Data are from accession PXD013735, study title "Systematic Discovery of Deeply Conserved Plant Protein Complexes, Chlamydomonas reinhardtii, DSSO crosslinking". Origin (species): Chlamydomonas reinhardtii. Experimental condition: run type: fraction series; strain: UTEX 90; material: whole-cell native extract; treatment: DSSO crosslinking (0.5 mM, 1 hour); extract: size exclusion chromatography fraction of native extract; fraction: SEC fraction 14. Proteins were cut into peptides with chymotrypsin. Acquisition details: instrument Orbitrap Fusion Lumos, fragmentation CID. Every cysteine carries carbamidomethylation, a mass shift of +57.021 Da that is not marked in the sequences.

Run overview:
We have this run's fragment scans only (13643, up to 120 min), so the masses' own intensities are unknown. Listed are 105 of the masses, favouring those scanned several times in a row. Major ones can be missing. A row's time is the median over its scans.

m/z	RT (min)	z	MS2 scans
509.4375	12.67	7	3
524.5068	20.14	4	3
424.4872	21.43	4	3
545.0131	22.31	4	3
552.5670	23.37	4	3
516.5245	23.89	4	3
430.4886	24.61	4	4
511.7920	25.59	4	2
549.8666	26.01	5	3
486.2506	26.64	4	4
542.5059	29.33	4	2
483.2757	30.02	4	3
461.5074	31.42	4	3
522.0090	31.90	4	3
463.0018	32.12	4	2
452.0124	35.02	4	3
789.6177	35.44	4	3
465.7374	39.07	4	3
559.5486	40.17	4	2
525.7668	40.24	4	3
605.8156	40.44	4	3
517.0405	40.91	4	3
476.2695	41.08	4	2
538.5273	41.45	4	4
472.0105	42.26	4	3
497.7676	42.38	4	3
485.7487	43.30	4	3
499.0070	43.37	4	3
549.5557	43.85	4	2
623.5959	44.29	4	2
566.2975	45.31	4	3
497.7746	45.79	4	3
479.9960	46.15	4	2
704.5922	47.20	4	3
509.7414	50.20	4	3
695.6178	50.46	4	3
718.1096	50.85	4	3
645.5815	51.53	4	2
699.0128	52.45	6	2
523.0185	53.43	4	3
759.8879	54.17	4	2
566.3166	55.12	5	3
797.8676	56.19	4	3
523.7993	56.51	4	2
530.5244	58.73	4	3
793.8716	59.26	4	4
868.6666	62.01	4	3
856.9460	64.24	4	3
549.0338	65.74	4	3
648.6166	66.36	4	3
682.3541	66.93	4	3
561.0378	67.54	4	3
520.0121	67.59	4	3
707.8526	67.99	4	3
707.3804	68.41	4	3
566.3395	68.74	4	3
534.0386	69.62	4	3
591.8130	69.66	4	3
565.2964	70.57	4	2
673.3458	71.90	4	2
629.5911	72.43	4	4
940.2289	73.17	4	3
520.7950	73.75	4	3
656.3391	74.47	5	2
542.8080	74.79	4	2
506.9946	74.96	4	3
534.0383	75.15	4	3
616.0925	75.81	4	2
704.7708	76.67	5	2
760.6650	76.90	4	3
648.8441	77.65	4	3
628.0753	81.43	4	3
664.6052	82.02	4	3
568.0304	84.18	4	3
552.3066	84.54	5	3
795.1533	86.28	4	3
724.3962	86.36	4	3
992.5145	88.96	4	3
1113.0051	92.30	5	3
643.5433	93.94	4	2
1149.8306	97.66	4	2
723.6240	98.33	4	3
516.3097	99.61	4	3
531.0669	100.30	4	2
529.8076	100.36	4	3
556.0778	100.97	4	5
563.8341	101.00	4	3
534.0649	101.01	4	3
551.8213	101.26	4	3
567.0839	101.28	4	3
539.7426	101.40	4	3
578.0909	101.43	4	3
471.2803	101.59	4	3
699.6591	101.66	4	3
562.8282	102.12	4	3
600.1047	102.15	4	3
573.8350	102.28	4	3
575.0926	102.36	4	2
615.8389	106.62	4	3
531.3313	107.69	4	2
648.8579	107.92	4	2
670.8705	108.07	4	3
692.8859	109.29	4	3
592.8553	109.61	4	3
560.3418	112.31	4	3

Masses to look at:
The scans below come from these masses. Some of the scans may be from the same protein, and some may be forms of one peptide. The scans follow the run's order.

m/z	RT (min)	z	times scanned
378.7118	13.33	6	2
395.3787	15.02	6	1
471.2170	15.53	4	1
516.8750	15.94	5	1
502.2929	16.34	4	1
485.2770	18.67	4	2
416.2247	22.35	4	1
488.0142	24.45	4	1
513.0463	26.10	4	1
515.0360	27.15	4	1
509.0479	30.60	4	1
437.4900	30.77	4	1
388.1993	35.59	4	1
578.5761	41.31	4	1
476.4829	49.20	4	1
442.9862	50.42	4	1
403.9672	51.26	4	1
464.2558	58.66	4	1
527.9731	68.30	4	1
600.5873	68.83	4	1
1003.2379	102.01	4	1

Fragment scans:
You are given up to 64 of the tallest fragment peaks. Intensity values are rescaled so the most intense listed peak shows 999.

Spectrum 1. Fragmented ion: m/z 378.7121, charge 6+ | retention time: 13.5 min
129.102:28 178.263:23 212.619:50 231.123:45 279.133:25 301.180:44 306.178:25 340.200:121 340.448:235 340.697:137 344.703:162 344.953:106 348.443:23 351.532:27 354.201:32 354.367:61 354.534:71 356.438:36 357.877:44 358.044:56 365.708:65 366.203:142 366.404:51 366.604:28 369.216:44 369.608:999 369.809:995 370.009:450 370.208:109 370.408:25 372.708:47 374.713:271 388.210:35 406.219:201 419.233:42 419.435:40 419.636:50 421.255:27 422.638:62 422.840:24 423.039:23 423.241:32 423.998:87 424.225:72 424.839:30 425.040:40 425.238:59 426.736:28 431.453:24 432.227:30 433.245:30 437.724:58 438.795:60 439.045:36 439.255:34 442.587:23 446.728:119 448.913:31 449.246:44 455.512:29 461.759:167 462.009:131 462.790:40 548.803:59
First choice: GTKHPELEQKKKDQRAARF - 60%
Protein: Uncharacterized protein (CHLRE_03g176100v5, A8IDY8), if the peptide is right
Explained peaks: 374.713 [y6++], 432.227 [y7++], 424.225 [b4], 212.619 [b4++], 446.728 [b8++], 366.203 [y6-NH3++], 406.219 [b4-H2O], 437.724 [b8-H2O++]

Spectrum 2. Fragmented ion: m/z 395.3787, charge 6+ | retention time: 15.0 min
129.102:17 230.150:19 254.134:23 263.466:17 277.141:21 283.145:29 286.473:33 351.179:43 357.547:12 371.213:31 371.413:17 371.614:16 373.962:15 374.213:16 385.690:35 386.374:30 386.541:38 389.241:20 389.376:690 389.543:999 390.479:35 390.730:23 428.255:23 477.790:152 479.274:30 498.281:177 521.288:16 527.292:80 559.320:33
First choice: RVRCESSGAM[Oxidation]VPKDKAIKRY - 25%
Protein: 40S ribosomal protein S26 (CHLRE_16g682300v5, A0A2K3CV04), if the peptide is right
Explained peaks: 479.274 [y12+++], 498.281 [y13+++], 527.292 [y14+++], 351.179 [b5++], 263.466 [b6+++], 385.690 [b6-H2O++]

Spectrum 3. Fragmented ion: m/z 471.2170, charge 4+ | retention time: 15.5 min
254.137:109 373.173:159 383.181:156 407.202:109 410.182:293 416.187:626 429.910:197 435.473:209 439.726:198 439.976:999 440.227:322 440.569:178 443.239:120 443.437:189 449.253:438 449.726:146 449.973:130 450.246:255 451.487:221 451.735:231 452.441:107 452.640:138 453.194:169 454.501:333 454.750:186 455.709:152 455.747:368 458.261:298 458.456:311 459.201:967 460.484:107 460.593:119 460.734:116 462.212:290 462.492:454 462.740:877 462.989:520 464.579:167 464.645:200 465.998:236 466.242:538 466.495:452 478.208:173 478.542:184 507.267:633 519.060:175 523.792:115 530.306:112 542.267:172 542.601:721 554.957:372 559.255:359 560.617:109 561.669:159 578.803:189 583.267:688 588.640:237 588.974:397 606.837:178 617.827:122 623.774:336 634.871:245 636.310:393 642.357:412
First choice: DAHGHGKSEPTEEGGRAF - 60%
Protein: Serine aminopeptidase S33 domain-containing protein (CHLRE_01g028250v5, A8HQA9), if the peptide is right
Explained peaks: 450.246 [y4], 507.267 [y5], 254.137 [y5++], 636.310 [y6], 383.181 [y7++], 559.255 [b11++], 373.173 [b11+++], 623.774 [b12++], 416.187 [b12+++], 459.201 [b13+++], 478.208 [b14+++], 478.542 [b14+++ isotope]

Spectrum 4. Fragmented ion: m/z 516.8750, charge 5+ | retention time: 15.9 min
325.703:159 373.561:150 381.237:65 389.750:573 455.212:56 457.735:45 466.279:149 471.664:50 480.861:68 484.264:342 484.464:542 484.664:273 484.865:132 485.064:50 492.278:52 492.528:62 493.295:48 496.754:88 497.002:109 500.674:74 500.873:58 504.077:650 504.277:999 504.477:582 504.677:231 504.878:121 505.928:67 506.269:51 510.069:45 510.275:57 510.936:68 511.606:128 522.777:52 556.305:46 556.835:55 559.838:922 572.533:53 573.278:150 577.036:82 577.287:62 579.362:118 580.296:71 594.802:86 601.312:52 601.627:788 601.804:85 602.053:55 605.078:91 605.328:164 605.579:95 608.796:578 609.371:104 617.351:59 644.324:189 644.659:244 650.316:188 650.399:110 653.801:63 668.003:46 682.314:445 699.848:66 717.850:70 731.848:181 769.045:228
First choice: VNRVRCESSGAM[Oxidation]VPKDKAIKRY - 90%
Protein: 40S ribosomal protein S26 (CHLRE_16g682300v5, A0A2K3CV04)
Explained peaks: 466.279 [y3], 579.362 [y4], 650.399 [y5], 325.703 [y5++], 389.750 [y6++], 559.838 [y9++], 373.561 [y9+++], 609.371 [y10++], 556.305 [y15+++], 457.735 [b7++], 573.278 [b10++], 608.796 [b11++], 682.314 [b12++], 455.212 [b12+++], 731.848 [b13++], 601.627 [b16+++], 644.324 [b17+++], 668.003 [b18+++], 381.237 [y6-NH3++], 504.077 [precursor-CH4SO^5], 504.277 [precursor-CH4SO^5 isotope], 504.477 [precursor-CH4SO^5 2nd isotope], 504.677 [precursor-CH4SO^5 3rd isotope], 644.659 [b17+++ isotope]

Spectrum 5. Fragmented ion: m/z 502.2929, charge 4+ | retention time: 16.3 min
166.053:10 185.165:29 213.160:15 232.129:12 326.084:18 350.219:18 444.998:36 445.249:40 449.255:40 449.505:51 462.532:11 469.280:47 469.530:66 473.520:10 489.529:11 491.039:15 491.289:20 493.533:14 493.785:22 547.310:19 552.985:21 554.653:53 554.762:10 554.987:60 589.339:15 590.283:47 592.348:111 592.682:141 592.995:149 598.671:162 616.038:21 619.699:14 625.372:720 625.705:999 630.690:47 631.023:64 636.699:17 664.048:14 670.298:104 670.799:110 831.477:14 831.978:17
First choice: VIHIERVSKDKKNGAVVN - 90%
Protein: Uncharacterized protein (CHLRE_01g040000v5, A8HMG7)
Explained peaks: 232.129 [y2], 552.985 [y15+++], 598.671 [y16+++], 449.255 [y16++++], 213.160 [b2], 350.219 [b3], 592.348 [b5], 589.339 [b10++], 625.372 [b17+++], 185.165 [a2], 449.505 [y16++++ isotope], 625.705 [b17+++ isotope]

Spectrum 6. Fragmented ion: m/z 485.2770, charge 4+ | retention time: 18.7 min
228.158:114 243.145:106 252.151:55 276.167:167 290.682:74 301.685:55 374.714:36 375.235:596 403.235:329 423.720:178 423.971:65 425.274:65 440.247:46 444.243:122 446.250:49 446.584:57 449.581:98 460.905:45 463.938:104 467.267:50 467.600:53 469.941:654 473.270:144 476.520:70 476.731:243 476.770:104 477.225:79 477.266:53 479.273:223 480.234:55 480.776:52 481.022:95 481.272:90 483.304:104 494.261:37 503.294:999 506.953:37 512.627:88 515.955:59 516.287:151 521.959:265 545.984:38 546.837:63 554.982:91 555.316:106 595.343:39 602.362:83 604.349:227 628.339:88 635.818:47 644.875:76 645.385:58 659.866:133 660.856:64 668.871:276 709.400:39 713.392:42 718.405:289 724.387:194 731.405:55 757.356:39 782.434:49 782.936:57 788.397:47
First choice: GVRAVPIRKDDEVQVTR - 99%
Protein: Uncharacterized protein (CHLRE_01g040000v5, A8HMG7)
Explained peaks: 276.167 [y2], 375.235 [y3], 503.294 [y4], 252.151 [y4++], 602.362 [y5], 301.685 [y5++], 731.405 [y6], 423.720 [y7++], 483.304 [b5], 290.682 [b6++], 425.274 [b8++], 546.837 [b10++], 604.349 [b11++], 403.235 [b11+++], 668.871 [b12++], 446.250 [b12+++], 718.405 [b13++], 479.273 [b13+++], 782.434 [b14++], 521.959 [b14+++], 554.982 [b15+++], 243.145 [y4-H2O++], 713.392 [y6-H2O], 595.343 [b11-H2O++], 659.866 [b12-H2O++], 709.400 [b13-H2O++], 480.776 [precursor-H2O++++], 481.022 [precursor-NH3++++], 446.584 [b12+++ isotope], 481.272 [precursor-NH3++++ isotope], 555.316 [b15+++ isotope], 782.936 [b14++ isotope]

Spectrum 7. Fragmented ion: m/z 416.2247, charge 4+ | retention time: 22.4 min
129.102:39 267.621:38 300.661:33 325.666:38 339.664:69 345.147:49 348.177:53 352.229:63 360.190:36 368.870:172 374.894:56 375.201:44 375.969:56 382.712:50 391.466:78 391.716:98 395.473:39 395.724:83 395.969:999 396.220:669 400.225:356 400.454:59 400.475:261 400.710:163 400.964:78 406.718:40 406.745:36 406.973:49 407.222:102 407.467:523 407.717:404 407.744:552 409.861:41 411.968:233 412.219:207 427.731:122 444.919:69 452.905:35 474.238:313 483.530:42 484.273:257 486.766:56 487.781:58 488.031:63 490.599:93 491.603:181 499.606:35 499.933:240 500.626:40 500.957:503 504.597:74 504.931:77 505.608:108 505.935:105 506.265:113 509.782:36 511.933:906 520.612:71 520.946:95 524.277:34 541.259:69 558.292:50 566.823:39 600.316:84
First choice: KLSNDHISRAVKM[Oxidation]F - 90%
Protein: Uncharacterized protein (CHLRE_06g278125v5, A0A2K3DNX1)
Explained peaks: 427.731 [y7++], 484.273 [y8++], 368.870 [y9+++], 474.238 [y12+++], 511.933 [y13+++], 558.292 [b5], 348.177 [b6++], 499.606 [b13+++], 541.259 [b5-NH3], 339.664 [b6-NH3++], 400.225 [precursor-CH4SO++++], 411.968 [precursor-NH3++++], 400.475 [precursor-CH4SO++++ isotope], 412.219 [precursor-NH3++++ isotope]

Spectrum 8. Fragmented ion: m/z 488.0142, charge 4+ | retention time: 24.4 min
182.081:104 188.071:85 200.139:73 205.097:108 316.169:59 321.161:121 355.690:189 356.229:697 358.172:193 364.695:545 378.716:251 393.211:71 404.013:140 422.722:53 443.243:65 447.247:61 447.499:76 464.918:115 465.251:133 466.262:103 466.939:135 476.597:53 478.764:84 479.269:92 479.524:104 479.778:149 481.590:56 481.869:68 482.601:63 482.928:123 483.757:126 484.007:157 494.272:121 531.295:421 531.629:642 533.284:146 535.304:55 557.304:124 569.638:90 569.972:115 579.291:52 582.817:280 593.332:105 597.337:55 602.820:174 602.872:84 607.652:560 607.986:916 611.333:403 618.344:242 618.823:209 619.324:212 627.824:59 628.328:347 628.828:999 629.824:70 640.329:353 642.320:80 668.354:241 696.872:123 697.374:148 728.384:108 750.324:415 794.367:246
First choice: KNDAKIDVSLHPHGVRY - 99%
Protein: Ferroxidase-like protein (FOX1, Q8LL91)
Explained peaks: 182.081 [y1], 494.272 [y4], 316.169 [y5++], 728.384 [y6], 364.695 [y6++], 533.284 [y9++], 582.817 [y10++], 640.329 [y11++], 696.872 [y12++], 464.918 [y12+++], 531.295 [y14+++], 569.638 [y15+++], 607.652 [y16+++], 358.172 [b3], 557.304 [b5], 393.211 [b7++], 611.333 [b11++], 602.820 [b11-NH3++], 483.757 [precursor-NH3++++], 465.251 [y12+++ isotope], 484.007 [precursor-NH3++++ isotope], 531.629 [y14+++ isotope], 569.972 [y15+++ isotope], 607.986 [y16+++ isotope], 697.374 [y12++ isotope]

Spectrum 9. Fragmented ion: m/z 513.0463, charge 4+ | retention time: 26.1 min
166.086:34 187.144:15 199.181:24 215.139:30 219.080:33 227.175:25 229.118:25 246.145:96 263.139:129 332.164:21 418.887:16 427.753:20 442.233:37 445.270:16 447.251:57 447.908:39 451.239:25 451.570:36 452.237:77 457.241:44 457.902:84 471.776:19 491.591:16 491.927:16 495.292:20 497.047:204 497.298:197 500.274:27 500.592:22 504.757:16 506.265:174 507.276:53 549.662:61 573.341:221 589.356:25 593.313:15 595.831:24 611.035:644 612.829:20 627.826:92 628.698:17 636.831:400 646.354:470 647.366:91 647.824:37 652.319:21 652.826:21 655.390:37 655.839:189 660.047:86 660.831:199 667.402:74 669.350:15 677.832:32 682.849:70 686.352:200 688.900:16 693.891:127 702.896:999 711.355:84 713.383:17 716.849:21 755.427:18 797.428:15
First choice: AM[Oxidation]IAGQKGVVTRSKKAIAGF - 90%
Protein: Large ribosomal subunit protein uL5c (rpl5, Q8HTL1)
Explained peaks: 166.086 [y1], 589.356 [y11++], 667.402 [y13++], 445.270 [y13+++], 549.662 [y16+++], 573.341 [y17+++], 611.035 [y18+++], 660.047 [y19+++], 219.080 [b2], 332.164 [b3], 628.698 [b19+++], 497.047 [precursor-CH4SO++++], 497.298 [precursor-CH4SO++++ isotope]

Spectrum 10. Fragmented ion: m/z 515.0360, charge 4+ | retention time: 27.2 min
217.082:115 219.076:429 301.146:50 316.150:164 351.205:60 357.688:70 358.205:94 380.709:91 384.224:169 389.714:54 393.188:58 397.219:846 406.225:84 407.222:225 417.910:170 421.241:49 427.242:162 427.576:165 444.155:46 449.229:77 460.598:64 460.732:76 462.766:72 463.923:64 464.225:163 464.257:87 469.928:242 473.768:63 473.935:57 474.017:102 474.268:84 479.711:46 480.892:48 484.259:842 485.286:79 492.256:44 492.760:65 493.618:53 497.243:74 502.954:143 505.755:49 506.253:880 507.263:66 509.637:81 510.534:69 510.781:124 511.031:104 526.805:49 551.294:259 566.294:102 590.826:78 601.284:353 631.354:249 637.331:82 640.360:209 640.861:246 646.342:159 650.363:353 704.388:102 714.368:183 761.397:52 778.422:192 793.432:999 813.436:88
First choice: RAVPIRKDDEVQVTRGAF - 90%
Protein: Uncharacterized protein (CHLRE_01g040000v5, A8HMG7)
Explained peaks: 551.294 [y5], 650.363 [y6], 778.422 [y7], 389.714 [y7++], 351.205 [b9+++], 590.826 [b10++], 640.360 [b11++], 427.242 [b11+++], 704.388 [b12++], 469.928 [b12+++], 502.954 [b13+++], 631.354 [b17+++], 761.397 [y7-NH3], 380.709 [y7-H2O++], 510.534 [precursor-H2O++++], 510.781 [precursor-NH3++++], 485.286 [int QVTR], 427.576 [b11+++ isotope], 511.031 [precursor-NH3++++ isotope], 640.861 [b11++ isotope]

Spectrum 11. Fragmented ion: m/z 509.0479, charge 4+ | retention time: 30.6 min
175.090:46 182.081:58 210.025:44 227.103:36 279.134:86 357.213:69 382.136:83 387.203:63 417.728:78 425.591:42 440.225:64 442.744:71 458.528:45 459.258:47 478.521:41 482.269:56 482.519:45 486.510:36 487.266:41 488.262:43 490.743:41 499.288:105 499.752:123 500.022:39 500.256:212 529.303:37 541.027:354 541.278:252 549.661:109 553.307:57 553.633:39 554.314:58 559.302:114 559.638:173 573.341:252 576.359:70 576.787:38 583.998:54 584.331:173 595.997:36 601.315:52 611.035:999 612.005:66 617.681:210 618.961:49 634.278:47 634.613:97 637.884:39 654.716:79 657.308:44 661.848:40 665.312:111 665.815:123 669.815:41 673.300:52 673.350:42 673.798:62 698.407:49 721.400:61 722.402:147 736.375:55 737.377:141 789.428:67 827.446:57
Against scan 9, this peptide measures about 15.99 Da lighter. The peaks in common include scan 9's y16+++, y17+++ and y18+++. Shifted by that mass, divided by the ion's charge: scan 9's y19+++ to 654.716.
First choice: AMIAGQKGVVTRSKKAIAGF - 60%
Protein: Large ribosomal subunit protein uL5c (rpl5, Q8HTL1), if the peptide is right
Explained peaks: 549.661 [y16+++], 573.341 [y17+++], 611.035 [y18+++], 458.528 [y18++++], 654.716 [y19+++], 387.203 [b4], 175.090 [a2], 357.213 [int GVVT]

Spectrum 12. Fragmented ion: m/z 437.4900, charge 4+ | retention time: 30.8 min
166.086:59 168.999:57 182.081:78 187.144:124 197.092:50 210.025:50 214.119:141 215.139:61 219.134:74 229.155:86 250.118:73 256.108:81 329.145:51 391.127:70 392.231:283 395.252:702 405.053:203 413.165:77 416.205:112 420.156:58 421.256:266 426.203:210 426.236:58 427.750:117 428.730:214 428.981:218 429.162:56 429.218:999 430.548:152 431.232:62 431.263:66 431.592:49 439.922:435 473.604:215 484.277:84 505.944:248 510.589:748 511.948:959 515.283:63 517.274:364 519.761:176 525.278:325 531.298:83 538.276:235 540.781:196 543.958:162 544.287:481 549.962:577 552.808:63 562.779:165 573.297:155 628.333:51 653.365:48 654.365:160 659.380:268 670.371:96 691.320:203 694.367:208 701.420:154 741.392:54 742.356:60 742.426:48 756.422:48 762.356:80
First choice: VNDTPAQIKDKINKY - 75%
Protein: Tryptophan--tRNA ligase, cytoplasmic (CHLRE_12g522350v5, A8J5U1), if the peptide is right
Explained peaks: 182.081 [y1], 659.380 [y11++], 439.922 [y11+++], 473.604 [y12+++], 511.948 [y13+++], 549.962 [y14+++], 214.119 [b2], 329.145 [b3], 197.092 [b2-NH3], 413.165 [b4-NH3], 653.365 [b12-H2O++]

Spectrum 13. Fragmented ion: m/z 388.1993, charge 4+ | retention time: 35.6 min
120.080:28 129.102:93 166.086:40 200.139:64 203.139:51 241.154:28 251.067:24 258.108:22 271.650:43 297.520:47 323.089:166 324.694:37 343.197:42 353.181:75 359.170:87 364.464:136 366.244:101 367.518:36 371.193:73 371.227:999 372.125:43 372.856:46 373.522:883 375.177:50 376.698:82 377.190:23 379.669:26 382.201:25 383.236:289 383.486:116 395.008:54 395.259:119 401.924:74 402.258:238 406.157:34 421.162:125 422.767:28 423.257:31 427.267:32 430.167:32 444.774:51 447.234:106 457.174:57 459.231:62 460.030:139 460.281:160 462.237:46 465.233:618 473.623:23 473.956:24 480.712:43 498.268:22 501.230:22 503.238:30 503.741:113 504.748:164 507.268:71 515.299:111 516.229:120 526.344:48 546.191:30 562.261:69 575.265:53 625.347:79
First choice: GVKAADDAKDARWF - 90%
Protein: Uncharacterized protein (CHLRE_03g189500v5, A8IRT8)
Explained peaks: 166.086 [y1], 447.234 [y7++], 504.748 [y8++], 562.261 [y9++], 375.177 [y9+++], 465.233 [y12+++], 427.267 [b5], 271.650 [b6++], 462.237 [b13+++], 129.102 [a2], 120.080 [immonium F]

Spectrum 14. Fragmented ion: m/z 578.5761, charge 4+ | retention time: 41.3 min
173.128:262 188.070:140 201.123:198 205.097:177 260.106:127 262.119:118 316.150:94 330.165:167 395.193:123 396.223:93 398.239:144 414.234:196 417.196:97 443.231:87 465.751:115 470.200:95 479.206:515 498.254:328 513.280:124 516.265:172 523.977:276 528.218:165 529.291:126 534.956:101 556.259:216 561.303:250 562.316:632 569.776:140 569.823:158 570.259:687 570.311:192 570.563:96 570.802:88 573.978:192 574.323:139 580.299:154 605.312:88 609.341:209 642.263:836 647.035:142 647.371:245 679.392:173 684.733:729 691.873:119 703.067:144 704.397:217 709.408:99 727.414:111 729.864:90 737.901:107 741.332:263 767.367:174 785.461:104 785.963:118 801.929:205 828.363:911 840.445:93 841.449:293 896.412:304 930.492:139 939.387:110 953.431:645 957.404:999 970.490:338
First choice: MQLIKQTRGNPNIASRVKAW - 45%
Protein: Uncharacterized protein (CHLRE_06g278125v5, A0A2K3DNX1), if the peptide is right
Explained peaks: 205.097 [y1], 609.341 [y16+++], 647.035 [y17+++], 684.733 [y18+++], 727.414 [y19+++], 260.106 [b2], 679.392 [b18+++], 703.067 [b19+++], 562.316 [y10-H2O++], 840.445 [y15-H2O++], 574.323 [precursor-NH3++++], 647.371 [y17+++ isotope]

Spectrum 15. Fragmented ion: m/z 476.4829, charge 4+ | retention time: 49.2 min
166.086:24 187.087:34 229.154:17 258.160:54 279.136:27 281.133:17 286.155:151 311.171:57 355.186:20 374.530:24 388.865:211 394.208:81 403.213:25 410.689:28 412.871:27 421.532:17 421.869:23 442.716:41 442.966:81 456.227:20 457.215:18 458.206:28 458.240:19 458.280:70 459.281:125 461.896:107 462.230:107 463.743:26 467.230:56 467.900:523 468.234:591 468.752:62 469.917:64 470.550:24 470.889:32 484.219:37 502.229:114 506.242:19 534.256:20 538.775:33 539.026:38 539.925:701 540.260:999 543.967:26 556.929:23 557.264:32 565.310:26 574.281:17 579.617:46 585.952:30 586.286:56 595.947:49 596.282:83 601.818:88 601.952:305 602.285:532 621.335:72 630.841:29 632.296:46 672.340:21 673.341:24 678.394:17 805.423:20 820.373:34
First choice: VWTDGRDEEHLSRGVF - 90%
Protein: fumarate hydratase (CHLRE_06g254400v5, A8HYA9)
Explained peaks: 166.086 [y1], 565.310 [y5], 678.394 [y6], 467.900 [y12+++], 506.242 [y13+++], 539.925 [y14+++], 601.952 [y15+++], 286.155 [b2], 502.229 [b4], 463.743 [y8-H2O++], 484.219 [b4-H2O], 258.160 [a2], 468.234 [y12+++ isotope], 540.260 [y14+++ isotope], 602.285 [y15+++ isotope]

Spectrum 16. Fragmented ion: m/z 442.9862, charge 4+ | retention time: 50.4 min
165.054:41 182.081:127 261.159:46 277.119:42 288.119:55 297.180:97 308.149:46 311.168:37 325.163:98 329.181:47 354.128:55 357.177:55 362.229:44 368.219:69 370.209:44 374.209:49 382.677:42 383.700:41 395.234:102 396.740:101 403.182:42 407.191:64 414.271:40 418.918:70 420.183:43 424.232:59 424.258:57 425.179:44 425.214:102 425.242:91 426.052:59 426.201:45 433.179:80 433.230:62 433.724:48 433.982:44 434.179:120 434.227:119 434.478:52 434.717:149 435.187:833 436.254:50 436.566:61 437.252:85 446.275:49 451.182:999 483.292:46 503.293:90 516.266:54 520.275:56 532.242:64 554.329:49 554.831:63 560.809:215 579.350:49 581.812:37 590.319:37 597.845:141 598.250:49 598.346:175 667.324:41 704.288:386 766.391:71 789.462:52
First choice: KLDYEDNVAGIKTRF - 90%
Protein: Kri1-like C-terminal domain-containing protein (CHLRE_10g441450v5, A0A2K3DAJ4)
Explained peaks: 396.740 [y7++], 446.275 [y8++], 503.293 [y9++], 560.809 [y10++], 374.209 [y10+++], 520.275 [b4], 325.163 [b5++], 382.677 [b6++]

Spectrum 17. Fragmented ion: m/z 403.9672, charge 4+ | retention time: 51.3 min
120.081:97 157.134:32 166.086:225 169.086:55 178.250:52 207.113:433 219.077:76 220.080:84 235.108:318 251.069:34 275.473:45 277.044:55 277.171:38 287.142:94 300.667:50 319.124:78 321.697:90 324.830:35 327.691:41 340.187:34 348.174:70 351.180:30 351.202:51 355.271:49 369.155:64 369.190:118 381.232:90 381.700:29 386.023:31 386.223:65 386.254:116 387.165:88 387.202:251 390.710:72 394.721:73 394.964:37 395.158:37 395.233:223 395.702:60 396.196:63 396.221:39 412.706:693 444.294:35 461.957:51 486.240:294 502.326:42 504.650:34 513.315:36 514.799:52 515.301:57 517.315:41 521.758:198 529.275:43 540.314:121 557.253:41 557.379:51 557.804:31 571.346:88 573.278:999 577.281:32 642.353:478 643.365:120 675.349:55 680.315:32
First choice: KLISEAFPSHTVHF - 90%
Protein: phosphoglycerate mutase (2,3-diphosphoglycerate-independent) (CHLRE_06g272050v5, A8HVU5)
Explained peaks: 166.086 [y1], 412.706 [y7++], 275.473 [y7+++], 486.240 [y8++], 521.758 [y9++], 348.174 [y9+++], 355.271 [b3], 571.346 [b5], 321.697 [b6++], 395.233 [b7++], 577.281 [y10-H2O++], 277.171 [b5-H2O++], 386.223 [b7-H2O++], 120.081 [immonium F]

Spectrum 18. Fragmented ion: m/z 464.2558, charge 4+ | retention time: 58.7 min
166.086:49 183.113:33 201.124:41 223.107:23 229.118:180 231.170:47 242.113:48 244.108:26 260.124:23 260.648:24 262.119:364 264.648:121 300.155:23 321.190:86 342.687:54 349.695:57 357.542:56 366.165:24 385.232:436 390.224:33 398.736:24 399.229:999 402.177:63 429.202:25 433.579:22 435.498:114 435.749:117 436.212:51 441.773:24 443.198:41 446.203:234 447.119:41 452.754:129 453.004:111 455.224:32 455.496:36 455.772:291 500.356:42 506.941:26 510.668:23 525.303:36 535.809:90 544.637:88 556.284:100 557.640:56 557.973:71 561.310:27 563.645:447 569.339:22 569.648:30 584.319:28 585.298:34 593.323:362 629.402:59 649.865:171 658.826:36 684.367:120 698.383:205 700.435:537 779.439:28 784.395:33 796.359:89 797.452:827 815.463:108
First choice: DGRNILDHAKLREIGF - 99%
Protein: UDP-glucose 6-dehydrogenase (CHLRE_06g278185v5, A8J914)
Explained peaks: 166.086 [y1], 223.107 [y2], 535.809 [y9++], 357.542 [y9+++], 593.323 [y10++], 649.865 [y11++], 433.579 [y11+++], 435.498 [y15++++], 443.198 [b4], 556.284 [b5], 784.395 [b7], 506.941 [b13+++], 544.637 [b14+++], 563.645 [b15+++], 584.319 [y10-H2O++], 300.155 [int EIG], 435.749 [y15++++ isotope]

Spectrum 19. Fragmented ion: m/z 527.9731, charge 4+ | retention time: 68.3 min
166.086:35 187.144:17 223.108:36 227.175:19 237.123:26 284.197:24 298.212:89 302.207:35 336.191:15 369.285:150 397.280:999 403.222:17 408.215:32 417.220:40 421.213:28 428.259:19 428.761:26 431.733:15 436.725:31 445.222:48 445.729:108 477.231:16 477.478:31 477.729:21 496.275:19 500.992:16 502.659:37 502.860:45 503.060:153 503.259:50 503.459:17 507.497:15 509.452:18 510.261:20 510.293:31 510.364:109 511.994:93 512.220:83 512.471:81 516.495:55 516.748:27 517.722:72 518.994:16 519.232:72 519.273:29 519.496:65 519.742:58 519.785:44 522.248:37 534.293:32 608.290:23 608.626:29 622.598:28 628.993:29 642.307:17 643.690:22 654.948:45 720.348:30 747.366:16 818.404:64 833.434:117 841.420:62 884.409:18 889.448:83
First choice: unknown

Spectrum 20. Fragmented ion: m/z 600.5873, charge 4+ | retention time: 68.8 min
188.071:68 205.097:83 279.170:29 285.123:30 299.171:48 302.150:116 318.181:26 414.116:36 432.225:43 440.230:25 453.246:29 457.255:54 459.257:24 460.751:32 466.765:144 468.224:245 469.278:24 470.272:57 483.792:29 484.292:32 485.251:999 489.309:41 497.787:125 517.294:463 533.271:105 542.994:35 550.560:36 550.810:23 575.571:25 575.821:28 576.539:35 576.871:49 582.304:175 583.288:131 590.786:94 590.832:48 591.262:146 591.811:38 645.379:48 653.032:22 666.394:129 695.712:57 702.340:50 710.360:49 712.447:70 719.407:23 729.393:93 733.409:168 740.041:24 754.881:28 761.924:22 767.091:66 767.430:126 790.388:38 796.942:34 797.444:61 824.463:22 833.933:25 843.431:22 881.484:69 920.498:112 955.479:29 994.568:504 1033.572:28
First choice: unidentified

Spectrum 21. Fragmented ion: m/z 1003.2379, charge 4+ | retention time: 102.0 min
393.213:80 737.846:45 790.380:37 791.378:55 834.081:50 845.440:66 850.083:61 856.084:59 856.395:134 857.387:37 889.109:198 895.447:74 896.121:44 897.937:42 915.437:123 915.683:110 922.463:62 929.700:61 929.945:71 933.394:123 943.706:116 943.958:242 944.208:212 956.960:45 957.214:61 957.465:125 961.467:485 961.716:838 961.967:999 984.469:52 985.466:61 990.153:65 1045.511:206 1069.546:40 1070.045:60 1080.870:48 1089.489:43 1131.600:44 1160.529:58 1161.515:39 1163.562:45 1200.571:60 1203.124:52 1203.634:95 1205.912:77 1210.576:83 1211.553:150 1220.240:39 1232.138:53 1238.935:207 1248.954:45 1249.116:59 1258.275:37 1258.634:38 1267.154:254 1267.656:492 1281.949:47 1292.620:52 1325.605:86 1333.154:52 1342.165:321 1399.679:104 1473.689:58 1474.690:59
First choice: ALPGGFVDAGEGLDVAAARELQEETSVDPASVSM[Oxidation]TQVGAF as its M+2 isotope - 60%
Protein: Uncharacterized protein (CHLRE_03g189500v5, A8IRT8), if the peptide is right
Explained peaks: 393.213 [y4], 856.395 [y8], 1210.576 [y12], 1325.605 [y13], 1069.546 [b22++], 1249.116 [b25++], 1292.620 [b26++], 1342.165 [b27++], 1399.679 [b28++], 1333.154 [b27-H2O++], 1070.045 [b22++ isotope]

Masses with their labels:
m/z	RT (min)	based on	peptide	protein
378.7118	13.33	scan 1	GTKHPELEQKKKDQRAARF (uncertain)	Uncharacterized protein (A8IDY8), if the peptide is right
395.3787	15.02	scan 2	RVRCESSGAM[Oxidation]VPKDKAIKRY (only a guess)	40S ribosomal protein S26 (A0A2K3CV04), if the peptide is right
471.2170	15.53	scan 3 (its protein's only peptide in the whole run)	DAHGHGKSEPTEEGGRAF (uncertain)	Serine aminopeptidase S33 domain-containing protein (A8HQA9), if the peptide is right (rests on one peptide)
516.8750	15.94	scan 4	VNRVRCESSGAM[Oxidation]VPKDKAIKRY	40S ribosomal protein S26 (A0A2K3CV04)
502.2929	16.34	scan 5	VIHIERVSKDKKNGAVVN	Uncharacterized protein (A8HMG7)
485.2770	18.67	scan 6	GVRAVPIRKDDEVQVTR	Uncharacterized protein (A8HMG7)
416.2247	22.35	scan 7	KLSNDHISRAVKM[Oxidation]F	Uncharacterized protein (A0A2K3DNX1)
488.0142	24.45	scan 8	KNDAKIDVSLHPHGVRY	FOX1
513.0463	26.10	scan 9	AM[Oxidation]IAGQKGVVTRSKKAIAGF	rpl5
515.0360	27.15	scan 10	RAVPIRKDDEVQVTRGAF	Uncharacterized protein (A8HMG7)
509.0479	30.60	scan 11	AMIAGQKGVVTRSKKAIAGF (uncertain)	rpl5, if the peptide is right
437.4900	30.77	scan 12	VNDTPAQIKDKINKY (uncertain)	Tryptophan--tRNA ligase, cytoplasmic (A8J5U1), if the peptide is right
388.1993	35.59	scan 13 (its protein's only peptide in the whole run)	GVKAADDAKDARWF	Uncharacterized protein (A8IRT8) (rests on one peptide)
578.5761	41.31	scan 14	MQLIKQTRGNPNIASRVKAW (only a guess)	Uncharacterized protein (A0A2K3DNX1), if the peptide is right
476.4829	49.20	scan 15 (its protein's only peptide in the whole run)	VWTDGRDEEHLSRGVF	fumarate hydratase (A8HYA9) (rests on one peptide)
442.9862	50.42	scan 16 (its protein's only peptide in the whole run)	KLDYEDNVAGIKTRF	Kri1-like C-terminal domain-containing protein (A0A2K3DAJ4) (rests on one peptide)
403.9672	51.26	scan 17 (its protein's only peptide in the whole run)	KLISEAFPSHTVHF	phosphoglycerate mutase (2,3-diphosphoglycerate-independent) (A8HVU5) (rests on one peptide)
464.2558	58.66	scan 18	DGRNILDHAKLREIGF	UDP-glucose 6-dehydrogenase (A8J914)
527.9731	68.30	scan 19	not assigned	-
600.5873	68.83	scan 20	not assigned	-
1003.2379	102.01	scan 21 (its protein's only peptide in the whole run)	ALPGGFVDAGEGLDVAAARELQEETSVDPASVSM[Oxidation]TQVGAF as its M+2 isotope (uncertain)	Uncharacterized protein (A8IRT8), if the peptide is right (rests on one peptide)

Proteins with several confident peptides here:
- Scans 5, 6 and 10: 3 peptides of Uncharacterized protein (CHLRE_01g040000v5, A8HMG7). These scans cover residues 43-62 and 78-95 of its 145 residues.